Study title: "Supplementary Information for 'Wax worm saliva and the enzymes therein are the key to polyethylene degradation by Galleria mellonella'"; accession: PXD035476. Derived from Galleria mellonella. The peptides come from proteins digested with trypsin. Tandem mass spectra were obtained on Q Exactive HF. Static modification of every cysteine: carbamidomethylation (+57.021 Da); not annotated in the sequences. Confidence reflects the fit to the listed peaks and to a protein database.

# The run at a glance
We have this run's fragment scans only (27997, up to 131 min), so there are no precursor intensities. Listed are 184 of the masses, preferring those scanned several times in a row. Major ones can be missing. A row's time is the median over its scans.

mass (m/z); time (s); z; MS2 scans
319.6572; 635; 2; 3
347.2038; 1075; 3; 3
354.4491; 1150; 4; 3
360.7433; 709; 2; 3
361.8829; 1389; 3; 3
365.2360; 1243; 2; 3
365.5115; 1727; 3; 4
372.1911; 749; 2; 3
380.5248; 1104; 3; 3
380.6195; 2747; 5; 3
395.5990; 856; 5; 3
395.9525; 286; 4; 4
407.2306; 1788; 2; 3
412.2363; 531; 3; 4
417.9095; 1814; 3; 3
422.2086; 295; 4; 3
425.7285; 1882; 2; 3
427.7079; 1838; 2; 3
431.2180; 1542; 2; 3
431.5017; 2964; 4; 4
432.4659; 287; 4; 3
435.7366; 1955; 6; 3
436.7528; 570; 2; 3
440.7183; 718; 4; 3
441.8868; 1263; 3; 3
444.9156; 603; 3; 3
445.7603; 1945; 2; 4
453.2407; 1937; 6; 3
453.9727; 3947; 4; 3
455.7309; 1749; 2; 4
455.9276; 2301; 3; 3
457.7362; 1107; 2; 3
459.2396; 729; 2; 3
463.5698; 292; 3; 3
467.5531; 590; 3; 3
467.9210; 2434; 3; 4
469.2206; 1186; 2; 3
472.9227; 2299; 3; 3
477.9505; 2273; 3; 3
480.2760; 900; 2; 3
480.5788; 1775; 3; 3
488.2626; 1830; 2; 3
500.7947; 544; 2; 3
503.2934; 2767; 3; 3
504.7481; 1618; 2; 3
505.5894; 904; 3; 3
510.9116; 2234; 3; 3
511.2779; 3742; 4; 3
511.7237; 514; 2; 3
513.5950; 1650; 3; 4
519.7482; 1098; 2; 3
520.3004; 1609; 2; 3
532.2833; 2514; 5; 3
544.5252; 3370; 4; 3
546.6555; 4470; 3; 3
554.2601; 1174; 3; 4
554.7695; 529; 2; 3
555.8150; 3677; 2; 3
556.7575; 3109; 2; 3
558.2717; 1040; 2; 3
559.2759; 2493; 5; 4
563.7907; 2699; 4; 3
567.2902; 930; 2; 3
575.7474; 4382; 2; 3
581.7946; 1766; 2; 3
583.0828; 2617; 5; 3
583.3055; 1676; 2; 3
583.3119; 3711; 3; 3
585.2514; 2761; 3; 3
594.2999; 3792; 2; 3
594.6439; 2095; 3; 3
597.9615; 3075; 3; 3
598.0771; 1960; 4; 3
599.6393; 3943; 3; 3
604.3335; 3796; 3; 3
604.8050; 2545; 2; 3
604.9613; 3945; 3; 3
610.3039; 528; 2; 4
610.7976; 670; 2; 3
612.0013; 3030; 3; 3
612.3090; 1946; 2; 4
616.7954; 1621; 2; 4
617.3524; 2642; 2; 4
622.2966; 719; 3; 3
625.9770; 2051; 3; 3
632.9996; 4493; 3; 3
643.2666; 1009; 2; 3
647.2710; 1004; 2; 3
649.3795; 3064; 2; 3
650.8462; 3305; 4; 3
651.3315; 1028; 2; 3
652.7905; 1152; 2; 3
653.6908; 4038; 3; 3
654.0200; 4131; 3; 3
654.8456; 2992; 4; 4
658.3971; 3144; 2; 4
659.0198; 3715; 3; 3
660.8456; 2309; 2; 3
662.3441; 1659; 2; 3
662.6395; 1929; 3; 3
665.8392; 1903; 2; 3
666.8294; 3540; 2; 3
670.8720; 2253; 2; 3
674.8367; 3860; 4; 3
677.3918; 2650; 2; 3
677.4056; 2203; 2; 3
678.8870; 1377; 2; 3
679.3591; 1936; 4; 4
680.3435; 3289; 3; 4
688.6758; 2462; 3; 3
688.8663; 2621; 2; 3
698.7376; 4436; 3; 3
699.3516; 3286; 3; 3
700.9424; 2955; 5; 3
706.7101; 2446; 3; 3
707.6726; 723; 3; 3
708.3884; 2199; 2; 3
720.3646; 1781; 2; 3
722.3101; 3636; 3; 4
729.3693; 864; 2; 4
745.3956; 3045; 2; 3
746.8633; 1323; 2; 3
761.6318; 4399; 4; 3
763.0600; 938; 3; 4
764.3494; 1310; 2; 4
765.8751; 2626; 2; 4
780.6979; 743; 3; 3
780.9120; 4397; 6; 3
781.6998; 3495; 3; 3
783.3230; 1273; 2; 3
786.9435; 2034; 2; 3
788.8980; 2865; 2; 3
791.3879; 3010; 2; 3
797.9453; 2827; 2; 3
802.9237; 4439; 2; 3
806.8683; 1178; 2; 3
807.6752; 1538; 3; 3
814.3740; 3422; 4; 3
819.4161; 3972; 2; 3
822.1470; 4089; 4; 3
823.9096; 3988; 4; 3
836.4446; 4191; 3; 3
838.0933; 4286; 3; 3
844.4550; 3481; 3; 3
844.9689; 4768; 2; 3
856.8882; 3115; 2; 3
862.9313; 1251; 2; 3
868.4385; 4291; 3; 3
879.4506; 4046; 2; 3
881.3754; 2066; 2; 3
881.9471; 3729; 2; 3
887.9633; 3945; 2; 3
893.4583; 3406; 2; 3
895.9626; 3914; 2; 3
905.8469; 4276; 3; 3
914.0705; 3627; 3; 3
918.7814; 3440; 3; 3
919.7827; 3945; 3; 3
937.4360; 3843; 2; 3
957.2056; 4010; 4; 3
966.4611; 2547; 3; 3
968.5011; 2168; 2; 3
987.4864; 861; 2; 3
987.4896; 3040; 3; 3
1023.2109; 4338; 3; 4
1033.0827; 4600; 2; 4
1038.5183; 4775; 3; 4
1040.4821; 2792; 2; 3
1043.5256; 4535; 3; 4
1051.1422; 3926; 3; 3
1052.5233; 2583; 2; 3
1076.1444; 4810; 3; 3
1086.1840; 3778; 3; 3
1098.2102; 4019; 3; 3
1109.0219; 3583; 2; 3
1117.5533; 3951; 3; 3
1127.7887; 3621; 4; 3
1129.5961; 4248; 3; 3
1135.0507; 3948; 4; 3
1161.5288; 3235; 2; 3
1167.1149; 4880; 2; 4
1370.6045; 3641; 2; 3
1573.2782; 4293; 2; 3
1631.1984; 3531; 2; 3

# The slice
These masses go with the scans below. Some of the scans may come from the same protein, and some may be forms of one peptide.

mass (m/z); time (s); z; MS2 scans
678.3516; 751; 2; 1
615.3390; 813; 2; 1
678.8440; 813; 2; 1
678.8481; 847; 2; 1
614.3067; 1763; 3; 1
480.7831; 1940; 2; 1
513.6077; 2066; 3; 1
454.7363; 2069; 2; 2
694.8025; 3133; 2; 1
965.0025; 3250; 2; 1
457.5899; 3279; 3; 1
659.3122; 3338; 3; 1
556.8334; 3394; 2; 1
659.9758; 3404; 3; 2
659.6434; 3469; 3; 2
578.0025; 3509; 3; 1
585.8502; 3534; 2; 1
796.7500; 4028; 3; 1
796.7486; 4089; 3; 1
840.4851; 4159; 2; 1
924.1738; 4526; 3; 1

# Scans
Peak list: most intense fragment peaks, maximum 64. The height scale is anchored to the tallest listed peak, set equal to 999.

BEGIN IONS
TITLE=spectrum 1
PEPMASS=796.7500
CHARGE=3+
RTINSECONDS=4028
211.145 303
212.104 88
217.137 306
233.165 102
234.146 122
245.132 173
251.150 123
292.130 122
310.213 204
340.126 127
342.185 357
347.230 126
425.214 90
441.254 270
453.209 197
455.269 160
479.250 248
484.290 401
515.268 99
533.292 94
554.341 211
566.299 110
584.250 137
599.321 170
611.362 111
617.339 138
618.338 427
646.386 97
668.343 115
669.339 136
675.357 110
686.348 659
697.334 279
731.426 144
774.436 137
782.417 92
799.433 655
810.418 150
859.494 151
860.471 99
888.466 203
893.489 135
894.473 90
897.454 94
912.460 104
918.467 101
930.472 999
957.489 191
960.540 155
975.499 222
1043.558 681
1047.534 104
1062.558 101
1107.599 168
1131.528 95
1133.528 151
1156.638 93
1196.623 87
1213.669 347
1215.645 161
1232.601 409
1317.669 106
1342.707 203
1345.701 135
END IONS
Peak identities:
| m/z | ion |
|---|---|
| 234.15 | y2 +SK |
| 347.23 | y3 +L |
| 484.29 | y4 +H |
| 599.32 | y5 +D |
| 686.35 | y6 +S |
| 799.43 | y7 +L |
| 930.47 | y8 +M |
| 1043.56 | y9 +L |
| 1156.64 | y10 +L |
| 1213.67 | y11 +G |
| 1342.71 | y12 +E |
| 310.21 | b3 +VPI |
| 441.25 | b4 +M |
| 554.34 | b5 +I |
| 611.36 | b6 +G |
| 888.47 | b8 +YN |
| 975.50 | b9 +S |
| 1232.60 | b12 +AEG |
| 1345.70 | b13 +L |
| 668.34 | y6-H2O |
| 912.46 | y8-H2O |
| 957.49 | b9-H2O |
| 860.47 | a8 |
| 211.15 | int(PI) |
| 217.14 | int(IM-CO) |
| 245.13 | int(IM) |
| 251.15 | int(HL) |
| 340.13 | int(SDH) |
| 342.19 | int(PIM) |
| 453.21 | int(LSDH) |
| 455.27 | int(PIMI) |
| 675.36 | int(PIMIGY) |
Call: VPIMIGYNSAEGLLMLSDHLSK (confidence 0.50); alternatively VPLMIGYNSAEGLLMLSDHLSK (confidence 0.50)
I/L variants: identical fragment masses.
Protein: Carboxylic ester hydrolase (LOC113510374, A0ABM3MJ07)

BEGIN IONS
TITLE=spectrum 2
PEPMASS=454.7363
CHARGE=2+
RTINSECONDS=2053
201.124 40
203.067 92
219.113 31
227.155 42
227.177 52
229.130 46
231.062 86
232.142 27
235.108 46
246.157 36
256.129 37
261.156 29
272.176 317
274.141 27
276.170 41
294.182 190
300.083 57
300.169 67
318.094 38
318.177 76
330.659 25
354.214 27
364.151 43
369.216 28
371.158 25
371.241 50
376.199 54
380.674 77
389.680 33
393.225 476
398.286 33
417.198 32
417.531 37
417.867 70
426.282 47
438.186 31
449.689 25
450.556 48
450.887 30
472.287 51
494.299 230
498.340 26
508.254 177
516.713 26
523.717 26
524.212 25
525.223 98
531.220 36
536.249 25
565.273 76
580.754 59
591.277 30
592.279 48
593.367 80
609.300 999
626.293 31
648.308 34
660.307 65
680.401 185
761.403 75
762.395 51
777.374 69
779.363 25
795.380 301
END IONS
Peak identities:
| m/z | ion |
|---|---|
| 246.16 | y2 +AR |
| 393.23 | y3 +F |
| 508.25 | y4 +D |
| 609.30 | y5 +T |
| 795.38 | y6 +W |
| 300.17 | b2 +LW |
| 229.13 | y2-NH3 |
| 376.20 | y3-NH3 |
| 592.28 | y5-NH3 |
| 777.37 | y6-H2O |
| 389.68 | y6-NH3²⁺ |
| 272.18 | a2 |
| 219.11 | int(FA) |
| 364.15 | int(TDF) |
Call: LWTDFAR (confidence 0.98)
Protein: Carboxylic ester hydrolase (LOC113510374, A0ABM3MJ07)

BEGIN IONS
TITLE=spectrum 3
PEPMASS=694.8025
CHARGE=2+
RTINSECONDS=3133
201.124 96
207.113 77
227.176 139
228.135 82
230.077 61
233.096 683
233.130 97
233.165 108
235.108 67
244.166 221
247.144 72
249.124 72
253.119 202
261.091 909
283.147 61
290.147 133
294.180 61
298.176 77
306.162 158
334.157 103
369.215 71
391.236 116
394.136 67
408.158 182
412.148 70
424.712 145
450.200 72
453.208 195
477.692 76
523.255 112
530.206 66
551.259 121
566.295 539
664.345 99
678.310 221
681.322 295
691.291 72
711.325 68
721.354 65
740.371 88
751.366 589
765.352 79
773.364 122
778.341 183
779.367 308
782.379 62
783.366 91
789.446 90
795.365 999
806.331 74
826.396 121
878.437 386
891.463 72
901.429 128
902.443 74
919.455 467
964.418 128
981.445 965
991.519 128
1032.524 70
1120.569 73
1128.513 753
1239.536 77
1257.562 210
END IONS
Peak identities:
| m/z | ion |
|---|---|
| 290.15 | y2 +DR |
| 453.21 | y3 +Y |
| 566.30 | y4 +L |
| 681.32 | y5 +D |
| 795.37 | y6 +N |
| 981.45 | y7 +W |
| 1128.51 | y8 +F |
| 1257.56 | y9 +E |
| 261.09 | b2 +ME |
| 408.16 | b3 +F |
| 778.34 | y6-NH3 |
| 964.42 | y7-NH3 |
| 1239.54 | y9-H2O |
| 233.10 | a2 |
| 230.08 | int(ND) |
| 306.16 | int(FW-CO) |
| 334.16 | int(FW) |
Call: MEFWNDLYDR (confidence 0.99)
Protein: Acetylcholinesterase-like isoform X1 (LOC113521607, A0A6J1X1Q8)

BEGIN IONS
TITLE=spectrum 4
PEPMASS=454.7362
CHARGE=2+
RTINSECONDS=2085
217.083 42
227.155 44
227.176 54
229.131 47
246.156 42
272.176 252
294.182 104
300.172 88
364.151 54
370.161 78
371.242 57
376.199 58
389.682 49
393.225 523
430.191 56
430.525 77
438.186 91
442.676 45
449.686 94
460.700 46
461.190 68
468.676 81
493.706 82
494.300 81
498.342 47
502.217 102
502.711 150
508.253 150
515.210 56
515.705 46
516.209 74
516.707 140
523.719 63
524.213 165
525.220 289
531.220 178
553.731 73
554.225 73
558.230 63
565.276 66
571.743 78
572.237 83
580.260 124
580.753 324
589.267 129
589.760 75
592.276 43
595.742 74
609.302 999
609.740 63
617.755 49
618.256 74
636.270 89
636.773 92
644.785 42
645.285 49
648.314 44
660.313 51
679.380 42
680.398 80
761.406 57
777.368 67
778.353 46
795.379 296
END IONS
The same precursor as scan 2. The peaks in common include that scan's b2, y2, y3, y4, y5 and y6.
Peak identities:
| m/z | ion |
|---|---|
| 246.16 | y2 +AR |
| 393.23 | y3 +F |
| 508.25 | y4 +D |
| 609.30 | y5 +T |
| 795.38 | y6 +W |
| 300.17 | b2 +LW |
| 229.13 | y2-NH3 |
| 376.20 | y3-NH3 |
| 592.28 | y5-NH3 |
| 777.37 | y6-H2O |
| 778.35 | y6-NH3 |
| 389.68 | y6-NH3²⁺ |
| 272.18 | a2 |
| 364.15 | int(TDF) |
Call: LWTDFAR (confidence 0.99)
Protein: Carboxylic ester hydrolase (LOC113510374, A0ABM3MJ07)

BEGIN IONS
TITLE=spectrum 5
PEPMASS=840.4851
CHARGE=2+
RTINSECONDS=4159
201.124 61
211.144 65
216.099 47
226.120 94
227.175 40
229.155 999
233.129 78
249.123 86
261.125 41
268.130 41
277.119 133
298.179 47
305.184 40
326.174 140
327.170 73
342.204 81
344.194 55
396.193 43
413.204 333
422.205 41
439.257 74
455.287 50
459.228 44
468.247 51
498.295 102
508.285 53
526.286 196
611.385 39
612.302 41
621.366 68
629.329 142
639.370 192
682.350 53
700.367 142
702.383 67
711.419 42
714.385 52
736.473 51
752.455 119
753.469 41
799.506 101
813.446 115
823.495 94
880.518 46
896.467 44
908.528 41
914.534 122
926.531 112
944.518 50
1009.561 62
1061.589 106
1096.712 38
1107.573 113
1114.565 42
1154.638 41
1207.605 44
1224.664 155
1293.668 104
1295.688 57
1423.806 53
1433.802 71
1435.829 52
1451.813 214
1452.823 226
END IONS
Peak identities:
| m/z | ion |
|---|---|
| 229.16 | y2 +PL |
| 298.18 | b3 +SPL |
| 413.20 | b4 +D |
| 526.29 | b5 +I |
| 639.37 | b6 +L |
| 752.46 | b7 +L |
| 823.50 | b8 +A |
| 880.52 | b9 +G |
| 1009.56 | b10 +E |
| 1451.81 | b14 |
| 211.14 | y2-H2O |
| 621.37 | b6-H2O |
| 1433.80 | b14-H2O |
| 498.30 | a5 |
| 216.10 | int(TN) |
| 227.18 | int(IL) |
| 326.17 | int(PLD) |
| 342.20 | int(LDI) |
| 344.19 | int(TNK) |
| 439.26 | int(PLDI) |
| 455.29 | int(LDIL) |
| 1452.82 | b14 13C |
Call: SPLDILLAGETNKVPL (confidence 0.98)
Protein: Carboxylic ester hydrolase (LOC113510374, A0ABM3MJ07)

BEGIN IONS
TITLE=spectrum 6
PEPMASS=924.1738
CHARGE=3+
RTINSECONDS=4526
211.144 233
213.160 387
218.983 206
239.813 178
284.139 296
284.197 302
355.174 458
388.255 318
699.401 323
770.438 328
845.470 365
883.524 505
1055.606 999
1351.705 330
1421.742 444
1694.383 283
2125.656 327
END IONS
Peak identities:
| m/z | ion |
|---|---|
| 388.26 | y4 |
| 845.47 | y9 |
| 1055.61 | y11 +PI |
| 213.16 | b2 +VI |
| 284.20 | b3 +A |
| 699.40 | b8 |
| 883.52 | b10 +LA |
| 770.44 | y8-H2O |
| 211.14 | int(PI) |
| 284.14 | int(PW) |
| 355.17 | int(APW) |
Call: VIALSGSALAPWAISYDPIGSAEIVAAK (confidence 0.90)
Protein: Acetylcholinesterase-like isoform X1 (LOC113521607, A0A6J1X1Q8)

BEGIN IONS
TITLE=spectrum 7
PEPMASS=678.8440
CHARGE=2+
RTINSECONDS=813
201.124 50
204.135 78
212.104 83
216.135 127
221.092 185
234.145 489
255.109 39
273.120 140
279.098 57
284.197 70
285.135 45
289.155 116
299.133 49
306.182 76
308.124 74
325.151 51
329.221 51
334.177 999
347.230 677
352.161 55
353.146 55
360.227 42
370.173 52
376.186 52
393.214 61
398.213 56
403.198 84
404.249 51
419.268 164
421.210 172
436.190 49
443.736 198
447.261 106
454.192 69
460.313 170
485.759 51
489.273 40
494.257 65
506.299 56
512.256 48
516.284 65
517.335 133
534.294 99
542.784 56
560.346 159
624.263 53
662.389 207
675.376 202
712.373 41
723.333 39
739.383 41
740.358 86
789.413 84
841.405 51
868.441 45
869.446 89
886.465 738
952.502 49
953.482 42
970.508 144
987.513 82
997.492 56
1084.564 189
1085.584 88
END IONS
Peak identities:
| m/z | ion |
|---|---|
| 360.23 | y3 +NVK |
| 560.35 | y5 +SL |
| 675.38 | y6 +N[+0.9840] |
| 789.41 | y7 +N |
| 886.47 | y8 +P |
| 443.74 | y8²⁺ |
| 987.51 | y9 +T |
| 494.26 | y9²⁺ |
| 1084.56 | y10 +P |
| 542.78 | y10²⁺ |
| 273.12 | b3 +TGN |
| 370.17 | b4 +P |
| 869.45 | y8-NH3 |
| 255.11 | b3-H2O |
| 352.16 | b4-H2O |
| 353.15 | b4-NH3 |
| 454.19 | b5-NH3 |
Call: TGNPTPNN[+0.9840]SLNVK (confidence 0.95)
Protein: Carboxylic ester hydrolase (LOC113510374, A0ABM3MJ07)

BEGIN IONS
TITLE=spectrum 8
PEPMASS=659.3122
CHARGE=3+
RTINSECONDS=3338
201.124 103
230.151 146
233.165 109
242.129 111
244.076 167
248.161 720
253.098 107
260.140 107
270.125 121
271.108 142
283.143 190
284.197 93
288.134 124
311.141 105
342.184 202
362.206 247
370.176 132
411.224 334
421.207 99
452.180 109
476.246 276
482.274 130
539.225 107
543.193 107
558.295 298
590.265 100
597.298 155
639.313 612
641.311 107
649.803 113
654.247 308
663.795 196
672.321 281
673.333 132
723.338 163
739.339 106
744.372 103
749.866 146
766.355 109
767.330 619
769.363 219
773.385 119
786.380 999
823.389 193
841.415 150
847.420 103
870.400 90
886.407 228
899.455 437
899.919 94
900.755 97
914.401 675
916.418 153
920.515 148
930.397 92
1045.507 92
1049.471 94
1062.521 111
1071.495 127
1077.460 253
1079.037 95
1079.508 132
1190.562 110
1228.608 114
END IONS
Peak identities:
| m/z | ion |
|---|---|
| 248.16 | y2 +TK |
| 362.21 | y4 +GG |
| 476.25 | y5 +N |
| 639.31 | y6 +Y |
| 786.38 | y7 +F |
| 899.46 | y8 +L |
| 1062.52 | y9 +Y |
| 539.23 | b6 |
| 654.25 | b7 +D |
| 767.33 | b8 +L |
| 914.40 | b9 +F |
| 1077.46 | b10 +Y |
| 1190.56 | b11 +L |
| 230.15 | y2-H2O |
| 769.36 | y7-NH3 |
| 1045.51 | y9-NH3 |
| 739.34 | a8 |
| 886.41 | a9 |
| 1049.47 | a10 |
| 283.14 | int(FY-CO) |
| 311.14 | int(FY) |
Call: GASHADDLFYLFYNGGTK (confidence 0.99)
Protein: Carboxylic ester hydrolase (LOC113510374, A0ABM3MJ07)

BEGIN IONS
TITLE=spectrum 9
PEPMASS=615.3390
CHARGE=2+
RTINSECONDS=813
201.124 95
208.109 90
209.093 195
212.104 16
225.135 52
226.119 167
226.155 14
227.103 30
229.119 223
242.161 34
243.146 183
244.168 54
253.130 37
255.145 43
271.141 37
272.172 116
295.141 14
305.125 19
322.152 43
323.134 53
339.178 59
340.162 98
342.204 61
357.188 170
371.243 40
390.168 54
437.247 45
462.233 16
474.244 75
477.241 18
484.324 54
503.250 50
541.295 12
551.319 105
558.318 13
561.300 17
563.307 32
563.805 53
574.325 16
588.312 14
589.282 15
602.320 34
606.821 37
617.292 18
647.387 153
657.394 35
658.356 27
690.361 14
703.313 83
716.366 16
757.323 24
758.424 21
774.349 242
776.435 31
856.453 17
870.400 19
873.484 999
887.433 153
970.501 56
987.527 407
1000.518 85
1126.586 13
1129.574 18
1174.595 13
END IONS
Peak identities:
| m/z | ion |
|---|---|
| 272.17 | y2 +PR |
| 371.24 | y3 +V |
| 484.32 | y4 +L |
| 647.39 | y5 +Y |
| 776.44 | y6 +E |
| 873.48 | y7 +P |
| 437.25 | y7²⁺ |
| 987.53 | y8 +N |
| 558.32 | y9²⁺ +K |
| 243.15 | b2 +NK |
| 357.19 | b3 +N |
| 255.15 | y2-NH3 |
| 758.42 | y6-H2O |
| 856.45 | y7-NH3 |
| 970.50 | y8-NH3 |
| 225.14 | b2-H2O |
| 226.12 | b2-NH3 |
| 339.18 | b3-H2O |
| 340.16 | b3-NH3 |
| 606.82 | prec-NH3²⁺ |
| 209.09 | int(PE-H2O) |
| 212.10 | int(NP) |
| 227.10 | int(PE) |
| 390.17 | int(PEY) |
| 503.25 | int(PEYL) |
| 602.32 | int(PEYLV) |
Call: NKNPEYLVPR (confidence 0.99)
Protein: Carboxylic ester hydrolase (LOC113510374, A0ABM3MJ07)
Likely co-fragmented peptide: VEIIANDQGNR, charge 2, m/z 614.82; its peaks: b2 229.12, b3 342.20, y4 474.24, y6 703.31, y7 774.35, y8 887.43, y9 1000.52

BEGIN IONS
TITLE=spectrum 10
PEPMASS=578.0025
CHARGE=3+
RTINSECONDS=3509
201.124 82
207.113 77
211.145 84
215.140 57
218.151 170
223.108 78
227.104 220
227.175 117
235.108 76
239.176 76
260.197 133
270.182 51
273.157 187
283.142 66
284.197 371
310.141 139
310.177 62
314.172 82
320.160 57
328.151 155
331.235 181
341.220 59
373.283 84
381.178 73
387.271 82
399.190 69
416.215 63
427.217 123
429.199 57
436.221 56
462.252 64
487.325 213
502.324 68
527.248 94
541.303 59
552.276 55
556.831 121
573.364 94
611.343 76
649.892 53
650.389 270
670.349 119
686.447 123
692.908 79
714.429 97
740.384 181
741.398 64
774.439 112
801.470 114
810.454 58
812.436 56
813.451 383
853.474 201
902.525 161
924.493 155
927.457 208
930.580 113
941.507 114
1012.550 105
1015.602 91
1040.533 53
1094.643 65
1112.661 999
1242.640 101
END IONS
Peak identities:
| m/z | ion |
|---|---|
| 260.20 | y2 +LK |
| 373.28 | y3 +L |
| 502.32 | y4 +E |
| 573.36 | y5 +A |
| 686.45 | y6 +L |
| 801.47 | y7 +D |
| 902.53 | y8 +T |
| 1015.60 | y9 +L |
| 1112.66 | y10 +P |
| 556.83 | y10²⁺ |
| 692.91 | y13²⁺ +SGK |
| 774.44 | y14²⁺ +Y |
| 1094.64 | y10-H2O |
| 813.45 | b8-NH3 |
| 273.16 | int(SGK) |
| 314.17 | int(LAE) |
| 427.22 | int(PLTD) |
| 429.20 | int(DLAE) |
| 436.22 | int(YSGK) |
| 611.34 | int(PLTDLA) |
Call: LAYSGKPLTDLAELLK (confidence 0.99)
Protein: Acetylcholinesterase-like isoform X1 (LOC113521607, A0A6J1X1Q8)

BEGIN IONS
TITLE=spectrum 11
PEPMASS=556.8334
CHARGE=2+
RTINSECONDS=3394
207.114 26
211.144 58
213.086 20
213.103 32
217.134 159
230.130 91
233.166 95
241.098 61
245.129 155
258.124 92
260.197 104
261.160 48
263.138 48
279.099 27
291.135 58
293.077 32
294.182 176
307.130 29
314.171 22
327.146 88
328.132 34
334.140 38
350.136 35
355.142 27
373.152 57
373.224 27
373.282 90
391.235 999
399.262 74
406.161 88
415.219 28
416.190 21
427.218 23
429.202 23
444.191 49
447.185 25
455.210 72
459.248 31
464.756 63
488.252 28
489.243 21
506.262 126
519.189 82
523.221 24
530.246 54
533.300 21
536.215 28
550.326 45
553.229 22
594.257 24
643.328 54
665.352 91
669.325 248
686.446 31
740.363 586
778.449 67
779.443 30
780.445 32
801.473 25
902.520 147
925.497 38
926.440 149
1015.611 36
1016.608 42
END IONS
Compared with scan 10, the neutral mass is about 619.33 Da lighter. Recurring here: scan 10's y2, y3, y6, y7, y8 and y9.
Peak identities:
| m/z | ion |
|---|---|
| 260.20 | y2 +LK |
| 373.28 | y3 +L |
| 686.45 | y6 +LAE |
| 801.47 | y7 +D |
| 902.52 | y8 +T |
| 1015.61 | y9 +L |
| 211.14 | b2 +PL |
| 427.22 | b4 +TD |
| 294.18 | b3-H2O |
| 1016.61 | y9 13C |
Call: PLTDLAELLK (confidence 0.90)
Protein: Acetylcholinesterase-like isoform X1 (LOC113521607, A0A6J1X1Q8)

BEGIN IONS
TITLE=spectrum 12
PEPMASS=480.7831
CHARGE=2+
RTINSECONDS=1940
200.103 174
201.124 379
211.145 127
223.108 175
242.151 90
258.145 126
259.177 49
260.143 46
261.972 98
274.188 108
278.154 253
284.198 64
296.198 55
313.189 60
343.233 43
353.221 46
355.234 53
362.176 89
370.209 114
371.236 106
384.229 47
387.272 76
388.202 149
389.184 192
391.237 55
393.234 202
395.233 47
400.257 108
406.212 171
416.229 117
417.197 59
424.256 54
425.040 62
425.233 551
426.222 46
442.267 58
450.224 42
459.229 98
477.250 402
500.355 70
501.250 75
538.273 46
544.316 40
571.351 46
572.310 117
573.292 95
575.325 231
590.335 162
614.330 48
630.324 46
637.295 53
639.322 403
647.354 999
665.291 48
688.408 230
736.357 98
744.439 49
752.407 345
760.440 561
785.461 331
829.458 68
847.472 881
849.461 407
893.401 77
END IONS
Peak identities:
| m/z | ion |
|---|---|
| 278.15 | y2 +MK |
| 406.21 | y3 +Q |
| 477.25 | y4 +A |
| 590.34 | y5 +L |
| 647.35 | y6 +G |
| 760.44 | y7 +L |
| 847.47 | y8 +S |
| 201.12 | b2 +IS |
| 260.14 | y2-H2O |
| 388.20 | y3-H2O |
| 389.18 | y3-NH3 |
| 630.32 | y6-NH3 |
| 829.46 | y8-H2O |
| 296.20 | b3-H2O |
| 353.22 | b4-H2O |
| 200.10 | int(AQ) |
| 242.15 | int(GLA) |
| 258.15 | int(SLG) |
| 284.20 | int(LGL) |
| 313.19 | int(LAQ) |
| 355.23 | int(LGLA) |
| 370.21 | int(GLAQ) |
Call: ISLGLAQMK (confidence 0.99)
Protein: Carboxylic ester hydrolase (LOC113510374, A0ABM3MJ07)

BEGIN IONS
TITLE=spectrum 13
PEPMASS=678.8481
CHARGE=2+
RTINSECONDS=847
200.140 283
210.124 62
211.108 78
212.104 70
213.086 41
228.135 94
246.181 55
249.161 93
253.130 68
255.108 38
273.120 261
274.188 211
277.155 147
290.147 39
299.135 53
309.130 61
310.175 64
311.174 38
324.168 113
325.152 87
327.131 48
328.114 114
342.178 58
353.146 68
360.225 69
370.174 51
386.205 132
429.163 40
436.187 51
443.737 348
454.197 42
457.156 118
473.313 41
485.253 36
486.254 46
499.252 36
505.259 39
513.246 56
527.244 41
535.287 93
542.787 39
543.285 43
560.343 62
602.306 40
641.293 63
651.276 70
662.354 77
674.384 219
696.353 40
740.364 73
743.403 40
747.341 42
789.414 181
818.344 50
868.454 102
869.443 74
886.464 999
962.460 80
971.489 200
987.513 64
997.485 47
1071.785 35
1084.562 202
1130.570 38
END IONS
Same precursor as scan 7. A modification may sit on another residue here, which would move the fragments between the two sites. Shared peaks include that scan's y3, y5, y7, y8, y8²⁺, y9, y10 and y10²⁺.
Peak identities:
| m/z | ion |
|---|---|
| 246.18 | y2 +VK |
| 360.23 | y3 +N |
| 473.31 | y4 +L |
| 560.34 | y5 +S |
| 674.38 | y6 +N |
| 789.41 | y7 +N[+0.9840] |
| 886.46 | y8 +P |
| 443.74 | y8²⁺ |
| 987.51 | y9 +T |
| 1084.56 | y10 +P |
| 542.79 | y10²⁺ |
| 273.12 | b3 +TGN |
| 370.17 | b4 +P |
| 386.21 | y7-H2O²⁺ |
| 868.45 | y8-H2O |
| 869.44 | y8-NH3 |
| 485.25 | y9-H2O²⁺ |
| 255.11 | b3-H2O |
| 353.15 | b4-NH3 |
| 454.20 | b5-NH3 |
| 342.18 | a4 |
| 200.14 | int(LN-CO) |
| 212.10 | int(NP) |
| 213.09 | int(PN[+0.9840]) |
| 228.14 | int(LN) |
| 327.13 | int(PN[+0.9840]N) |
| 527.24 | int(PN[+0.9840]NSL) |
| 641.29 | int(PN[+0.9840]NSLN) |
| 543.29 | y10²⁺ 13C |
Call: TGNPTPN[+0.9840]NSLNVK (confidence 0.85)
Protein: Carboxylic ester hydrolase (LOC113510374, A0ABM3MJ07)

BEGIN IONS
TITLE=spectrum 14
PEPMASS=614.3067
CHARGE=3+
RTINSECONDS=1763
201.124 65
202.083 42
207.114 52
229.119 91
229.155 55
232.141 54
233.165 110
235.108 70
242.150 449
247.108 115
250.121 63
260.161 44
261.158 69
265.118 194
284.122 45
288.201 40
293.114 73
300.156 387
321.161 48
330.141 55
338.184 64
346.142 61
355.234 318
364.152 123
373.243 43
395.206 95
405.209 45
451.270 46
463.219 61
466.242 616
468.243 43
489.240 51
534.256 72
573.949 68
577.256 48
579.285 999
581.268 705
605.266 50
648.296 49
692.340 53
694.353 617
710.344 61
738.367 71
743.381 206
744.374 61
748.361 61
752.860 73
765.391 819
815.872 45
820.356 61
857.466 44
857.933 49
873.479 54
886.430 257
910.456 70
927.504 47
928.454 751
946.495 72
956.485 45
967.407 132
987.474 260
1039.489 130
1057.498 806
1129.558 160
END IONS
Peak identities: none made
Call: unidentified

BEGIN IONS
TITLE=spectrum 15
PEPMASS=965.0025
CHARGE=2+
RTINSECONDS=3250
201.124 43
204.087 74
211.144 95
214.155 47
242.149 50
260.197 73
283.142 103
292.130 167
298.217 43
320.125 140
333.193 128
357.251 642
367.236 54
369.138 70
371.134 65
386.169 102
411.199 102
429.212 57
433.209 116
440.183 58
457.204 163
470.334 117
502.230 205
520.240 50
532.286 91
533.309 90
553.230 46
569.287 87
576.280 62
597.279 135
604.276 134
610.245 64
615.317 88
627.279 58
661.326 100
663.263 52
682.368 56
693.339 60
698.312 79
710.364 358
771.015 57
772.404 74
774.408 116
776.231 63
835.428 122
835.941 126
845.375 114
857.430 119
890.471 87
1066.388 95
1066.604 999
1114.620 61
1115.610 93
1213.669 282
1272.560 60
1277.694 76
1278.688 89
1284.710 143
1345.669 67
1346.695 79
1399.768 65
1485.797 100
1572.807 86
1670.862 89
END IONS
Peak identities:
| m/z | ion |
|---|---|
| 260.20 | y2 +LK |
| 357.25 | y3 +P |
| 470.33 | y4 +L |
| 1066.60 | y9 |
| 1213.67 | y10 +F |
| 1284.71 | y11 +A |
| 1485.80 | y13 +SN |
| 1572.81 | y14 +S |
| 835.43 | y15²⁺ +P |
| 627.28 | b7-H2O |
| 698.31 | b8-H2O |
| 845.38 | b9-H2O |
| 283.14 | int(PGQ) |
| 386.17 | int(PSSN) |
| 411.20 | int(PGQQ) |
| 457.20 | int(PSSNA) |
| 597.28 | int(PGQQW) |
| 604.28 | int(PSSNAF) |
| 710.36 | int(PGQQWL) |
Call: TGTPSSNAFPGQQWLPLK (confidence 0.99)
Protein: Acetylcholinesterase-like isoform X1 (LOC113521607, A0A6J1X1Q8)

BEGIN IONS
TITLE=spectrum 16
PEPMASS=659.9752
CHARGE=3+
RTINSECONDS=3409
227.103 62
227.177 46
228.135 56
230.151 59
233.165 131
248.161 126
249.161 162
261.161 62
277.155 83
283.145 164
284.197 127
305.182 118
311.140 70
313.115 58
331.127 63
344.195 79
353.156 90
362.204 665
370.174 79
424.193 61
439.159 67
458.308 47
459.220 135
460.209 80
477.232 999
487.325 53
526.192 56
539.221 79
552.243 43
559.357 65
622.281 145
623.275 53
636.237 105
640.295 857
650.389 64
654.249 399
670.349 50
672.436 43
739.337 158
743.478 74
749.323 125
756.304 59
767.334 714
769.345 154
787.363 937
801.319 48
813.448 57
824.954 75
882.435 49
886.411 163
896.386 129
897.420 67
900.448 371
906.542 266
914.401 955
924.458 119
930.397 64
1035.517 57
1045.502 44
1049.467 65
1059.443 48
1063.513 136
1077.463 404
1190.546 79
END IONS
Peak identities:
| m/z | ion |
|---|---|
| 248.16 | y2 +TK |
| 305.18 | y3 +G |
| 362.20 | y4 +G |
| 477.23 | y5 +N[+0.9840] |
| 640.30 | y6 +Y |
| 787.36 | y7 +F |
| 900.45 | y8 +L |
| 1063.51 | y9 +Y |
| 353.16 | b4 |
| 424.19 | b5 +A |
| 539.22 | b6 +D |
| 654.25 | b7 +D |
| 767.33 | b8 +L |
| 914.40 | b9 +F |
| 1077.46 | b10 +Y |
| 1190.55 | b11 +L |
| 230.15 | y2-H2O |
| 344.20 | y4-H2O |
| 459.22 | y5-H2O |
| 460.21 | y5-NH3 |
| 622.28 | y6-H2O |
| 882.44 | y8-H2O |
| 1045.50 | y9-H2O |
| 636.24 | b7-H2O |
| 749.32 | b8-H2O |
| 896.39 | b9-H2O |
| 739.34 | a8 |
| 886.41 | a9 |
| 1049.47 | a10 |
| 233.17 | int(LF-CO) |
| 249.16 | int(YL-CO) |
| 261.16 | int(LF) |
| 277.16 | int(YL) |
| 283.15 | int(FY-CO) |
| 311.14 | int(FY) |
| 331.13 | int(N[+0.9840]GGT) |
| 439.16 | int(HADD) |
Call: GASHADDLFYLFYN[+0.9840]GGTK as its M+1 isotope (confidence 0.90)
Protein: Carboxylic ester hydrolase (LOC113510374, A0ABM3MJ07)

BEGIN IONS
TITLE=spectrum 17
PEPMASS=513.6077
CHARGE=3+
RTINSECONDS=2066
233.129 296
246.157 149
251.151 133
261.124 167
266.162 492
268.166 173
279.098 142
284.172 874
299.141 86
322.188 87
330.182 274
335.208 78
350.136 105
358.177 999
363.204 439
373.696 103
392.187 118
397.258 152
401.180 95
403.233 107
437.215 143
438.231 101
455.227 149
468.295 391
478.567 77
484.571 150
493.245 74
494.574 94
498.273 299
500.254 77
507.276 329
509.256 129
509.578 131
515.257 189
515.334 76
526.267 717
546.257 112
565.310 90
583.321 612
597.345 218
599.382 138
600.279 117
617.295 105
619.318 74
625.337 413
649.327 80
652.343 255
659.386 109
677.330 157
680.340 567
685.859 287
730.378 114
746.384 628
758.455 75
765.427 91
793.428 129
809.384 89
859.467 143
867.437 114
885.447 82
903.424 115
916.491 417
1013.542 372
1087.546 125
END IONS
Peak identities:
| m/z | ion |
|---|---|
| 284.17 | y2 +HK |
| 397.26 | y3 +I |
| 468.30 | y4 +A |
| 583.32 | y5 +D |
| 746.38 | y6 +Y |
| 373.70 | y6²⁺ |
| 859.47 | y7 +L |
| 916.49 | y8 +G |
| 1013.54 | y9 +P |
| 507.28 | y9²⁺ |
| 685.86 | y12²⁺ +PPY |
| 363.20 | b4 |
| 526.27 | b5 +Y |
| 680.34 | b7 +PG |
| 793.43 | b8 +L |
| 266.16 | y2-H2O |
| 565.31 | y5-H2O |
| 498.27 | y9-H2O²⁺ |
| 335.21 | a4 |
| 652.34 | a7 |
| 765.43 | a8 |
| 233.13 | int(PY-CO) |
| 251.15 | int(IH) |
| 261.12 | int(PY) |
| 268.17 | int(PGL) |
| 279.10 | int(YD) |
| 322.19 | int(AIH) |
| 350.14 | int(YDA) |
| 358.18 | int(PPY) |
| 437.22 | int(DAIH) |
| 455.23 | int(PPYP) |
| 546.26 | int(PGLYD) |
| 617.30 | int(PGLYDA) |
| 625.34 | int(PPYPGL) |
Call: PAPPYPGLYDAIHK (confidence 0.99)
Protein: Acetylcholinesterase-like isoform X1 (LOC113521607, A0A6J1X1Q8)

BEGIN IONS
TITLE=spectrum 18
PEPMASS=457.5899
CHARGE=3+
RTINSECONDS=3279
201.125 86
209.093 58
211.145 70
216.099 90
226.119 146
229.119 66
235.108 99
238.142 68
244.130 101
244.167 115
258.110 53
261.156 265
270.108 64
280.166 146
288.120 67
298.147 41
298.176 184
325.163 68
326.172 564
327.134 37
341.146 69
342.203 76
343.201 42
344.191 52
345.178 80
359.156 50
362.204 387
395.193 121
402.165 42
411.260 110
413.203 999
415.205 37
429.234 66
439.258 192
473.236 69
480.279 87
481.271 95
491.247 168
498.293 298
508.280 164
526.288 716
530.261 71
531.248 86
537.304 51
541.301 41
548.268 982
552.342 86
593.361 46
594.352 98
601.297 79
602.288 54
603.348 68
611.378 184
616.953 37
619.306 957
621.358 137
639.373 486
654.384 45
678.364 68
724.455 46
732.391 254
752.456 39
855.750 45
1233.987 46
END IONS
Compared with scan 5, the neutral mass is about 309.21 Da lighter. The peaks in common include that scan's b3, b4, b5, b6 and b7.
Peak identities:
| m/z | ion |
|---|---|
| 261.16 | y2 +NK |
| 362.20 | y3 +T |
| 491.25 | y4 +E |
| 548.27 | y5 +G |
| 619.31 | y6 +A |
| 732.39 | y7 +L |
| 298.18 | b3 +SPL |
| 413.20 | b4 +D |
| 526.29 | b5 +I |
| 639.37 | b6 +L |
| 752.46 | b7 +L |
| 244.13 | y2-NH3 |
| 344.19 | y3-H2O |
| 345.18 | y3-NH3 |
| 473.24 | y4-H2O |
| 530.26 | y5-H2O |
| 531.25 | y5-NH3 |
| 601.30 | y6-H2O |
| 280.17 | b3-H2O |
| 395.19 | b4-H2O |
| 508.28 | b5-H2O |
| 621.36 | b6-H2O |
| 498.29 | a5 |
| 611.38 | a6 |
| 201.13 | int(LD-CO) |
| 211.15 | int(PL) |
| 216.10 | int(TN) |
| 229.12 | int(LD) |
| 258.11 | int(AGE) |
| 270.11 | int(GET-H2O) |
| 288.12 | int(GET) |
| 326.17 | int(PLD) |
| 342.20 | int(LDI) |
| 359.16 | int(AGET) |
| 402.17 | int(GETN) |
| 439.26 | int(PLDI) |
| 552.34 | int(PLDIL) |
Call: SPLDILLAGETNK (confidence 0.99)
Protein: Carboxylic ester hydrolase (LOC113510374, A0ABM3MJ07)

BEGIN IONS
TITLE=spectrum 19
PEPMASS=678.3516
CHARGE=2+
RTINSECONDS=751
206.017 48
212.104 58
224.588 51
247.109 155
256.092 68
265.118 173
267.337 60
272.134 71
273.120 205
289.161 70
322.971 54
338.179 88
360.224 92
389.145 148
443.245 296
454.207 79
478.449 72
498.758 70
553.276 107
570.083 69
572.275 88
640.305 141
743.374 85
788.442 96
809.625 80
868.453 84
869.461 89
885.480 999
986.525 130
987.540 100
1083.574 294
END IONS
Compared with scan 7, the neutral mass is about 0.98 Da lighter. The peaks in common include scan 7's b3 and y3. Moved by the same mass, divided by the ion's charge: that scan's y8 to 885.48, y8²⁺ to 443.25, y9 to 986.53, y10 to 1083.57.
Peak identities:
| m/z | ion |
|---|---|
| 360.22 | y3 +NVK |
| 885.48 | y8 |
| 443.25 | y8²⁺ |
| 986.53 | y9 +T |
| 1083.57 | y10 +P |
| 273.12 | b3 +TGN |
| 868.45 | y8-NH3 |
| 256.09 | b3-NH3 |
| 212.10 | int(NP) |
| 640.31 | int(PNNSLN) |
| 869.46 | y8-NH3 13C |
Call: TGNPTPNNSLNVK (confidence 0.90)
Protein: Carboxylic ester hydrolase (LOC113510374, A0ABM3MJ07)

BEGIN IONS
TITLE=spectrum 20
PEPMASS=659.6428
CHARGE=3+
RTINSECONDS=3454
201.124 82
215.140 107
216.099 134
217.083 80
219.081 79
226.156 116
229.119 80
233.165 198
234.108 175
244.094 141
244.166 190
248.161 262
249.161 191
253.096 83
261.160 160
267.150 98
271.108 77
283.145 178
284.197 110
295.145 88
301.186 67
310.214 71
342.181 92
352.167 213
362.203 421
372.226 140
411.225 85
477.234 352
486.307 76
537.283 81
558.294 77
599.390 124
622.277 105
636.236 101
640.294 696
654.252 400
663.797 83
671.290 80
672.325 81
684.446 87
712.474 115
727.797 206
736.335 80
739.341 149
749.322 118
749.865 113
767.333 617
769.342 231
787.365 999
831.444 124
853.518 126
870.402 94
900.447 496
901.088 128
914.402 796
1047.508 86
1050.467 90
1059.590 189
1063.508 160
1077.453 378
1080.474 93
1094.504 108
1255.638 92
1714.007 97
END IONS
Compared with scan 8, the neutral mass is about 0.99 Da heavier. The peaks in common include scan 8's b7, b8, b9, b10, y2 and y4. Moved by the same mass: that scan's y5 to 477.23, y6 to 640.29, y7 to 787.37, y8 to 900.45, y9 to 1063.51.
Peak identities:
| m/z | ion |
|---|---|
| 248.16 | y2 +TK |
| 362.20 | y4 +GG |
| 477.23 | y5 +N[+0.9840] |
| 640.29 | y6 +Y |
| 787.37 | y7 +F |
| 900.45 | y8 +L |
| 1063.51 | y9 +Y |
| 216.10 | b3 +GAS |
| 654.25 | b7 |
| 767.33 | b8 +L |
| 914.40 | b9 +F |
| 1077.45 | b10 +Y |
| 622.28 | y6-H2O |
| 769.34 | y7-H2O |
| 636.24 | b7-H2O |
| 749.32 | b8-H2O |
| 739.34 | a8 |
| 201.12 | int(DL-CO) |
| 229.12 | int(DL) |
| 233.17 | int(LF-CO) |
| 261.16 | int(LF) |
Call: GASHADDLFYLFYN[+0.9840]GGTK (confidence 0.99)
Protein: Carboxylic ester hydrolase (LOC113510374, A0ABM3MJ07)

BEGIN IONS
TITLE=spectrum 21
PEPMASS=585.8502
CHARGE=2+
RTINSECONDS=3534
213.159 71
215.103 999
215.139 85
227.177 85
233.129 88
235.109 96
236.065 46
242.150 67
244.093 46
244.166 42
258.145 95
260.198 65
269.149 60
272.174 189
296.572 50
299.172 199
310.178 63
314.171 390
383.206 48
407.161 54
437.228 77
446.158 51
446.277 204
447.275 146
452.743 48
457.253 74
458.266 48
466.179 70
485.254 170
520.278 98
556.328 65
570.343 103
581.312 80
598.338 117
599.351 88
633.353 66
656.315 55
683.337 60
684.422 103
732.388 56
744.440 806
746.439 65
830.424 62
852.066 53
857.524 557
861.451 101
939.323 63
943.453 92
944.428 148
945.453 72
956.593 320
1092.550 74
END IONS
Peak identities:
| m/z | ion |
|---|---|
| 260.20 | y2 +IK |
| 446.28 | y3 +W |
| 744.44 | y6 +GLQ |
| 857.52 | y7 +L |
| 956.59 | y8 +V |
| 215.10 | b2 +DV |
| 314.17 | b3 +V |
| 556.33 | y4-H2O |
| 213.16 | int(VL) |
| 242.15 | int(LQ) |
| 299.17 | int(GLQ) |
| 485.25 | int(GLQW) |
Call: DVVLGLQWIK (confidence 0.99)
Protein: Acetylcholinesterase-like isoform X1 (LOC113521607, A0A6J1X1Q8)

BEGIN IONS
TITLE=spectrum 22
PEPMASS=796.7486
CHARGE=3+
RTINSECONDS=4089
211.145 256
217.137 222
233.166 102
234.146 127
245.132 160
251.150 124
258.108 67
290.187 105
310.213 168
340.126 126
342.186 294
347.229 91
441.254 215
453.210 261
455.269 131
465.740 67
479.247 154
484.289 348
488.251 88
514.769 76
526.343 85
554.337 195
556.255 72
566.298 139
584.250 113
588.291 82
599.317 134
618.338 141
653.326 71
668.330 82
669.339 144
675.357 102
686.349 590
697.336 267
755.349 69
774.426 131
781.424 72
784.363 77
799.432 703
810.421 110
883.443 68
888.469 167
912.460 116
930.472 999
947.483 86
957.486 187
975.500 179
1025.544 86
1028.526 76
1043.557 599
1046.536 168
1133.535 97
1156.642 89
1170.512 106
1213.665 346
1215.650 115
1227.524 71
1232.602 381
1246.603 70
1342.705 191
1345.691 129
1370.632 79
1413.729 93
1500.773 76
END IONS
Peak identities:
| m/z | ion |
|---|---|
| 234.15 | y2 +SK |
| 347.23 | y3 +L |
| 484.29 | y4 +H |
| 599.32 | y5 +D |
| 686.35 | y6 +S |
| 799.43 | y7 +L |
| 930.47 | y8 +M |
| 465.74 | y8²⁺ |
| 1043.56 | y9 +L |
| 1156.64 | y10 +L |
| 1213.67 | y11 +G |
| 1342.71 | y12 +E |
| 1500.77 | y14 +SA |
| 310.21 | b3 +VPI |
| 441.25 | b4 +M |
| 554.34 | b5 +I |
| 774.43 | b7 +GY |
| 888.47 | b8 +N |
| 975.50 | b9 +S |
| 1046.54 | b10 +A |
| 1232.60 | b12 +EG |
| 1345.69 | b13 +L |
| 781.42 | y7-H2O |
| 912.46 | y8-H2O |
| 1025.54 | y9-H2O |
| 957.49 | b9-H2O |
| 1028.53 | b10-H2O |
| 526.34 | a5 |
| 211.15 | int(PI) |
| 217.14 | int(IM-CO) |
| 245.13 | int(IM) |
| 251.15 | int(HL) |
| 258.11 | int(AEG) |
| 340.13 | int(SDH) |
| 342.19 | int(PIM) |
| 453.21 | int(LSDH) |
| 455.27 | int(PIMI) |
| 675.36 | int(PIMIGY) |
Call: VPIMIGYNSAEGLLMLSDHLSK (confidence 0.45); alternatively VPLMIGYNSAEGLLMLSDHLSK (confidence 0.45); alternatively PVIMIGYNSAEGLLMLSDHLSK (confidence 0.05)
Protein: Carboxylic ester hydrolase (LOC113510374, A0ABM3MJ07)

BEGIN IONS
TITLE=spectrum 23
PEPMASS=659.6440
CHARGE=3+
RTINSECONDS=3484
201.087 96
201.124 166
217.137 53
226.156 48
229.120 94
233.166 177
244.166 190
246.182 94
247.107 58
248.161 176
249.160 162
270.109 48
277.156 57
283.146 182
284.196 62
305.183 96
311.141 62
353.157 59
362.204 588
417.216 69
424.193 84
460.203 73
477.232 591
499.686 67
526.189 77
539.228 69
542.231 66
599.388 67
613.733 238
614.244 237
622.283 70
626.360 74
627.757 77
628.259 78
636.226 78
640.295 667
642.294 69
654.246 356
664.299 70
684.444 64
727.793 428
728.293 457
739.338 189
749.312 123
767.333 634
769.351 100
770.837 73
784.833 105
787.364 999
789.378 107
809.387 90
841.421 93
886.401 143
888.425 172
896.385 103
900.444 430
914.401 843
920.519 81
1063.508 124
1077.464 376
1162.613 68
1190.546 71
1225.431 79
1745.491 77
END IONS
Same precursor as scan 20. Shared peaks include scan 20's b10, y2, y4, y5, y6, y7, y8 and y9.
Peak identities:
| m/z | ion |
|---|---|
| 248.16 | y2 +TK |
| 305.18 | y3 +G |
| 362.20 | y4 +G |
| 477.23 | y5 +N[+0.9840] |
| 640.30 | y6 +Y |
| 787.36 | y7 +F |
| 900.44 | y8 +L |
| 1063.51 | y9 +Y |
| 353.16 | b4 |
| 424.19 | b5 +A |
| 539.23 | b6 +D |
| 654.25 | b7 +D |
| 767.33 | b8 +L |
| 914.40 | b9 +F |
| 1077.46 | b10 +Y |
| 1190.55 | b11 +L |
| 460.20 | y5-NH3 |
| 622.28 | y6-H2O |
| 769.35 | y7-H2O |
| 896.39 | b9-H2O |
| 739.34 | a8 |
| 886.40 | a9 |
| 201.12 | int(DL-CO) |
| 229.12 | int(DL) |
| 249.16 | int(YL-CO) |
| 277.16 | int(YL) |
| 283.15 | int(FY-CO) |
| 311.14 | int(FY) |
Call: GASHADDLFYLFYN[+0.9840]GGTK (confidence 0.99)
Protein: Carboxylic ester hydrolase (LOC113510374, A0ABM3MJ07)

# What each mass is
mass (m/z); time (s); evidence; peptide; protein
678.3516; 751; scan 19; TGNPTPNNSLNVK; Carboxylic ester hydrolase (A0ABM3MJ07)
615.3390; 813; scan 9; NKNPEYLVPR; Carboxylic ester hydrolase (A0ABM3MJ07)
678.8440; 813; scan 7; TGNPTPNN[+0.9840]SLNVK; Carboxylic ester hydrolase (A0ABM3MJ07)
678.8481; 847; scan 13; TGNPTPN[+0.9840]NSLNVK; Carboxylic ester hydrolase (A0ABM3MJ07)
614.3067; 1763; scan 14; no label; -
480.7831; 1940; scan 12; ISLGLAQMK; Carboxylic ester hydrolase (A0ABM3MJ07)
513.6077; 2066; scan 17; PAPPYPGLYDAIHK; Acetylcholinesterase-like isoform X1 (A0A6J1X1Q8)
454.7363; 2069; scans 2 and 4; LWTDFAR; Carboxylic ester hydrolase (A0ABM3MJ07)
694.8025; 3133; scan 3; MEFWNDLYDR; Acetylcholinesterase-like isoform X1 (A0A6J1X1Q8)
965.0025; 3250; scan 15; TGTPSSNAFPGQQWLPLK; Acetylcholinesterase-like isoform X1 (A0A6J1X1Q8)
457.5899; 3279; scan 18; SPLDILLAGETNK; Carboxylic ester hydrolase (A0ABM3MJ07)
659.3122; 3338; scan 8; GASHADDLFYLFYNGGTK; Carboxylic ester hydrolase (A0ABM3MJ07)
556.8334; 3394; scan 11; PLTDLAELLK; Acetylcholinesterase-like isoform X1 (A0A6J1X1Q8)
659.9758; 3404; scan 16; GASHADDLFYLFYN[+0.9840]GGTK as its M+1 isotope; Carboxylic ester hydrolase (A0ABM3MJ07)
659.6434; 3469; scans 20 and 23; GASHADDLFYLFYN[+0.9840]GGTK; Carboxylic ester hydrolase (A0ABM3MJ07)
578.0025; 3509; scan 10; LAYSGKPLTDLAELLK; Acetylcholinesterase-like isoform X1 (A0A6J1X1Q8)
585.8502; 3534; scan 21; DVVLGLQWIK; Acetylcholinesterase-like isoform X1 (A0A6J1X1Q8)
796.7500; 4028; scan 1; VPIMIGYNSAEGLLMLSDHLSK (I or L uncertain); Carboxylic ester hydrolase (A0ABM3MJ07)
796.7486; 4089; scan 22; VPIMIGYNSAEGLLMLSDHLSK (I or L uncertain); Carboxylic ester hydrolase (A0ABM3MJ07)
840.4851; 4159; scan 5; SPLDILLAGETNKVPL; Carboxylic ester hydrolase (A0ABM3MJ07)
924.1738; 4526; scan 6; VIALSGSALAPWAISYDPIGSAEIVAAK; Acetylcholinesterase-like isoform X1 (A0A6J1X1Q8)

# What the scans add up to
- Scans 1, 2, 4, 5, 7, 8, 9, 12, 13, 16, 18, 19, 20, 22 and 23: 8 peptides of Carboxylic ester hydrolase (LOC113510374, A0ABM3MJ07). These scans cover residues 324-358, 363-372, 451-477 and 496-515 of its 561 residues.
- Scans 3, 6, 10, 11, 15, 17 and 21: 7 peptides of Acetylcholinesterase-like isoform X1 (LOC113521607, A0A6J1X1Q8). These scans cover residues 68-81, 171-180, 221-264, 472-489 and 519-528 of its 558 residues.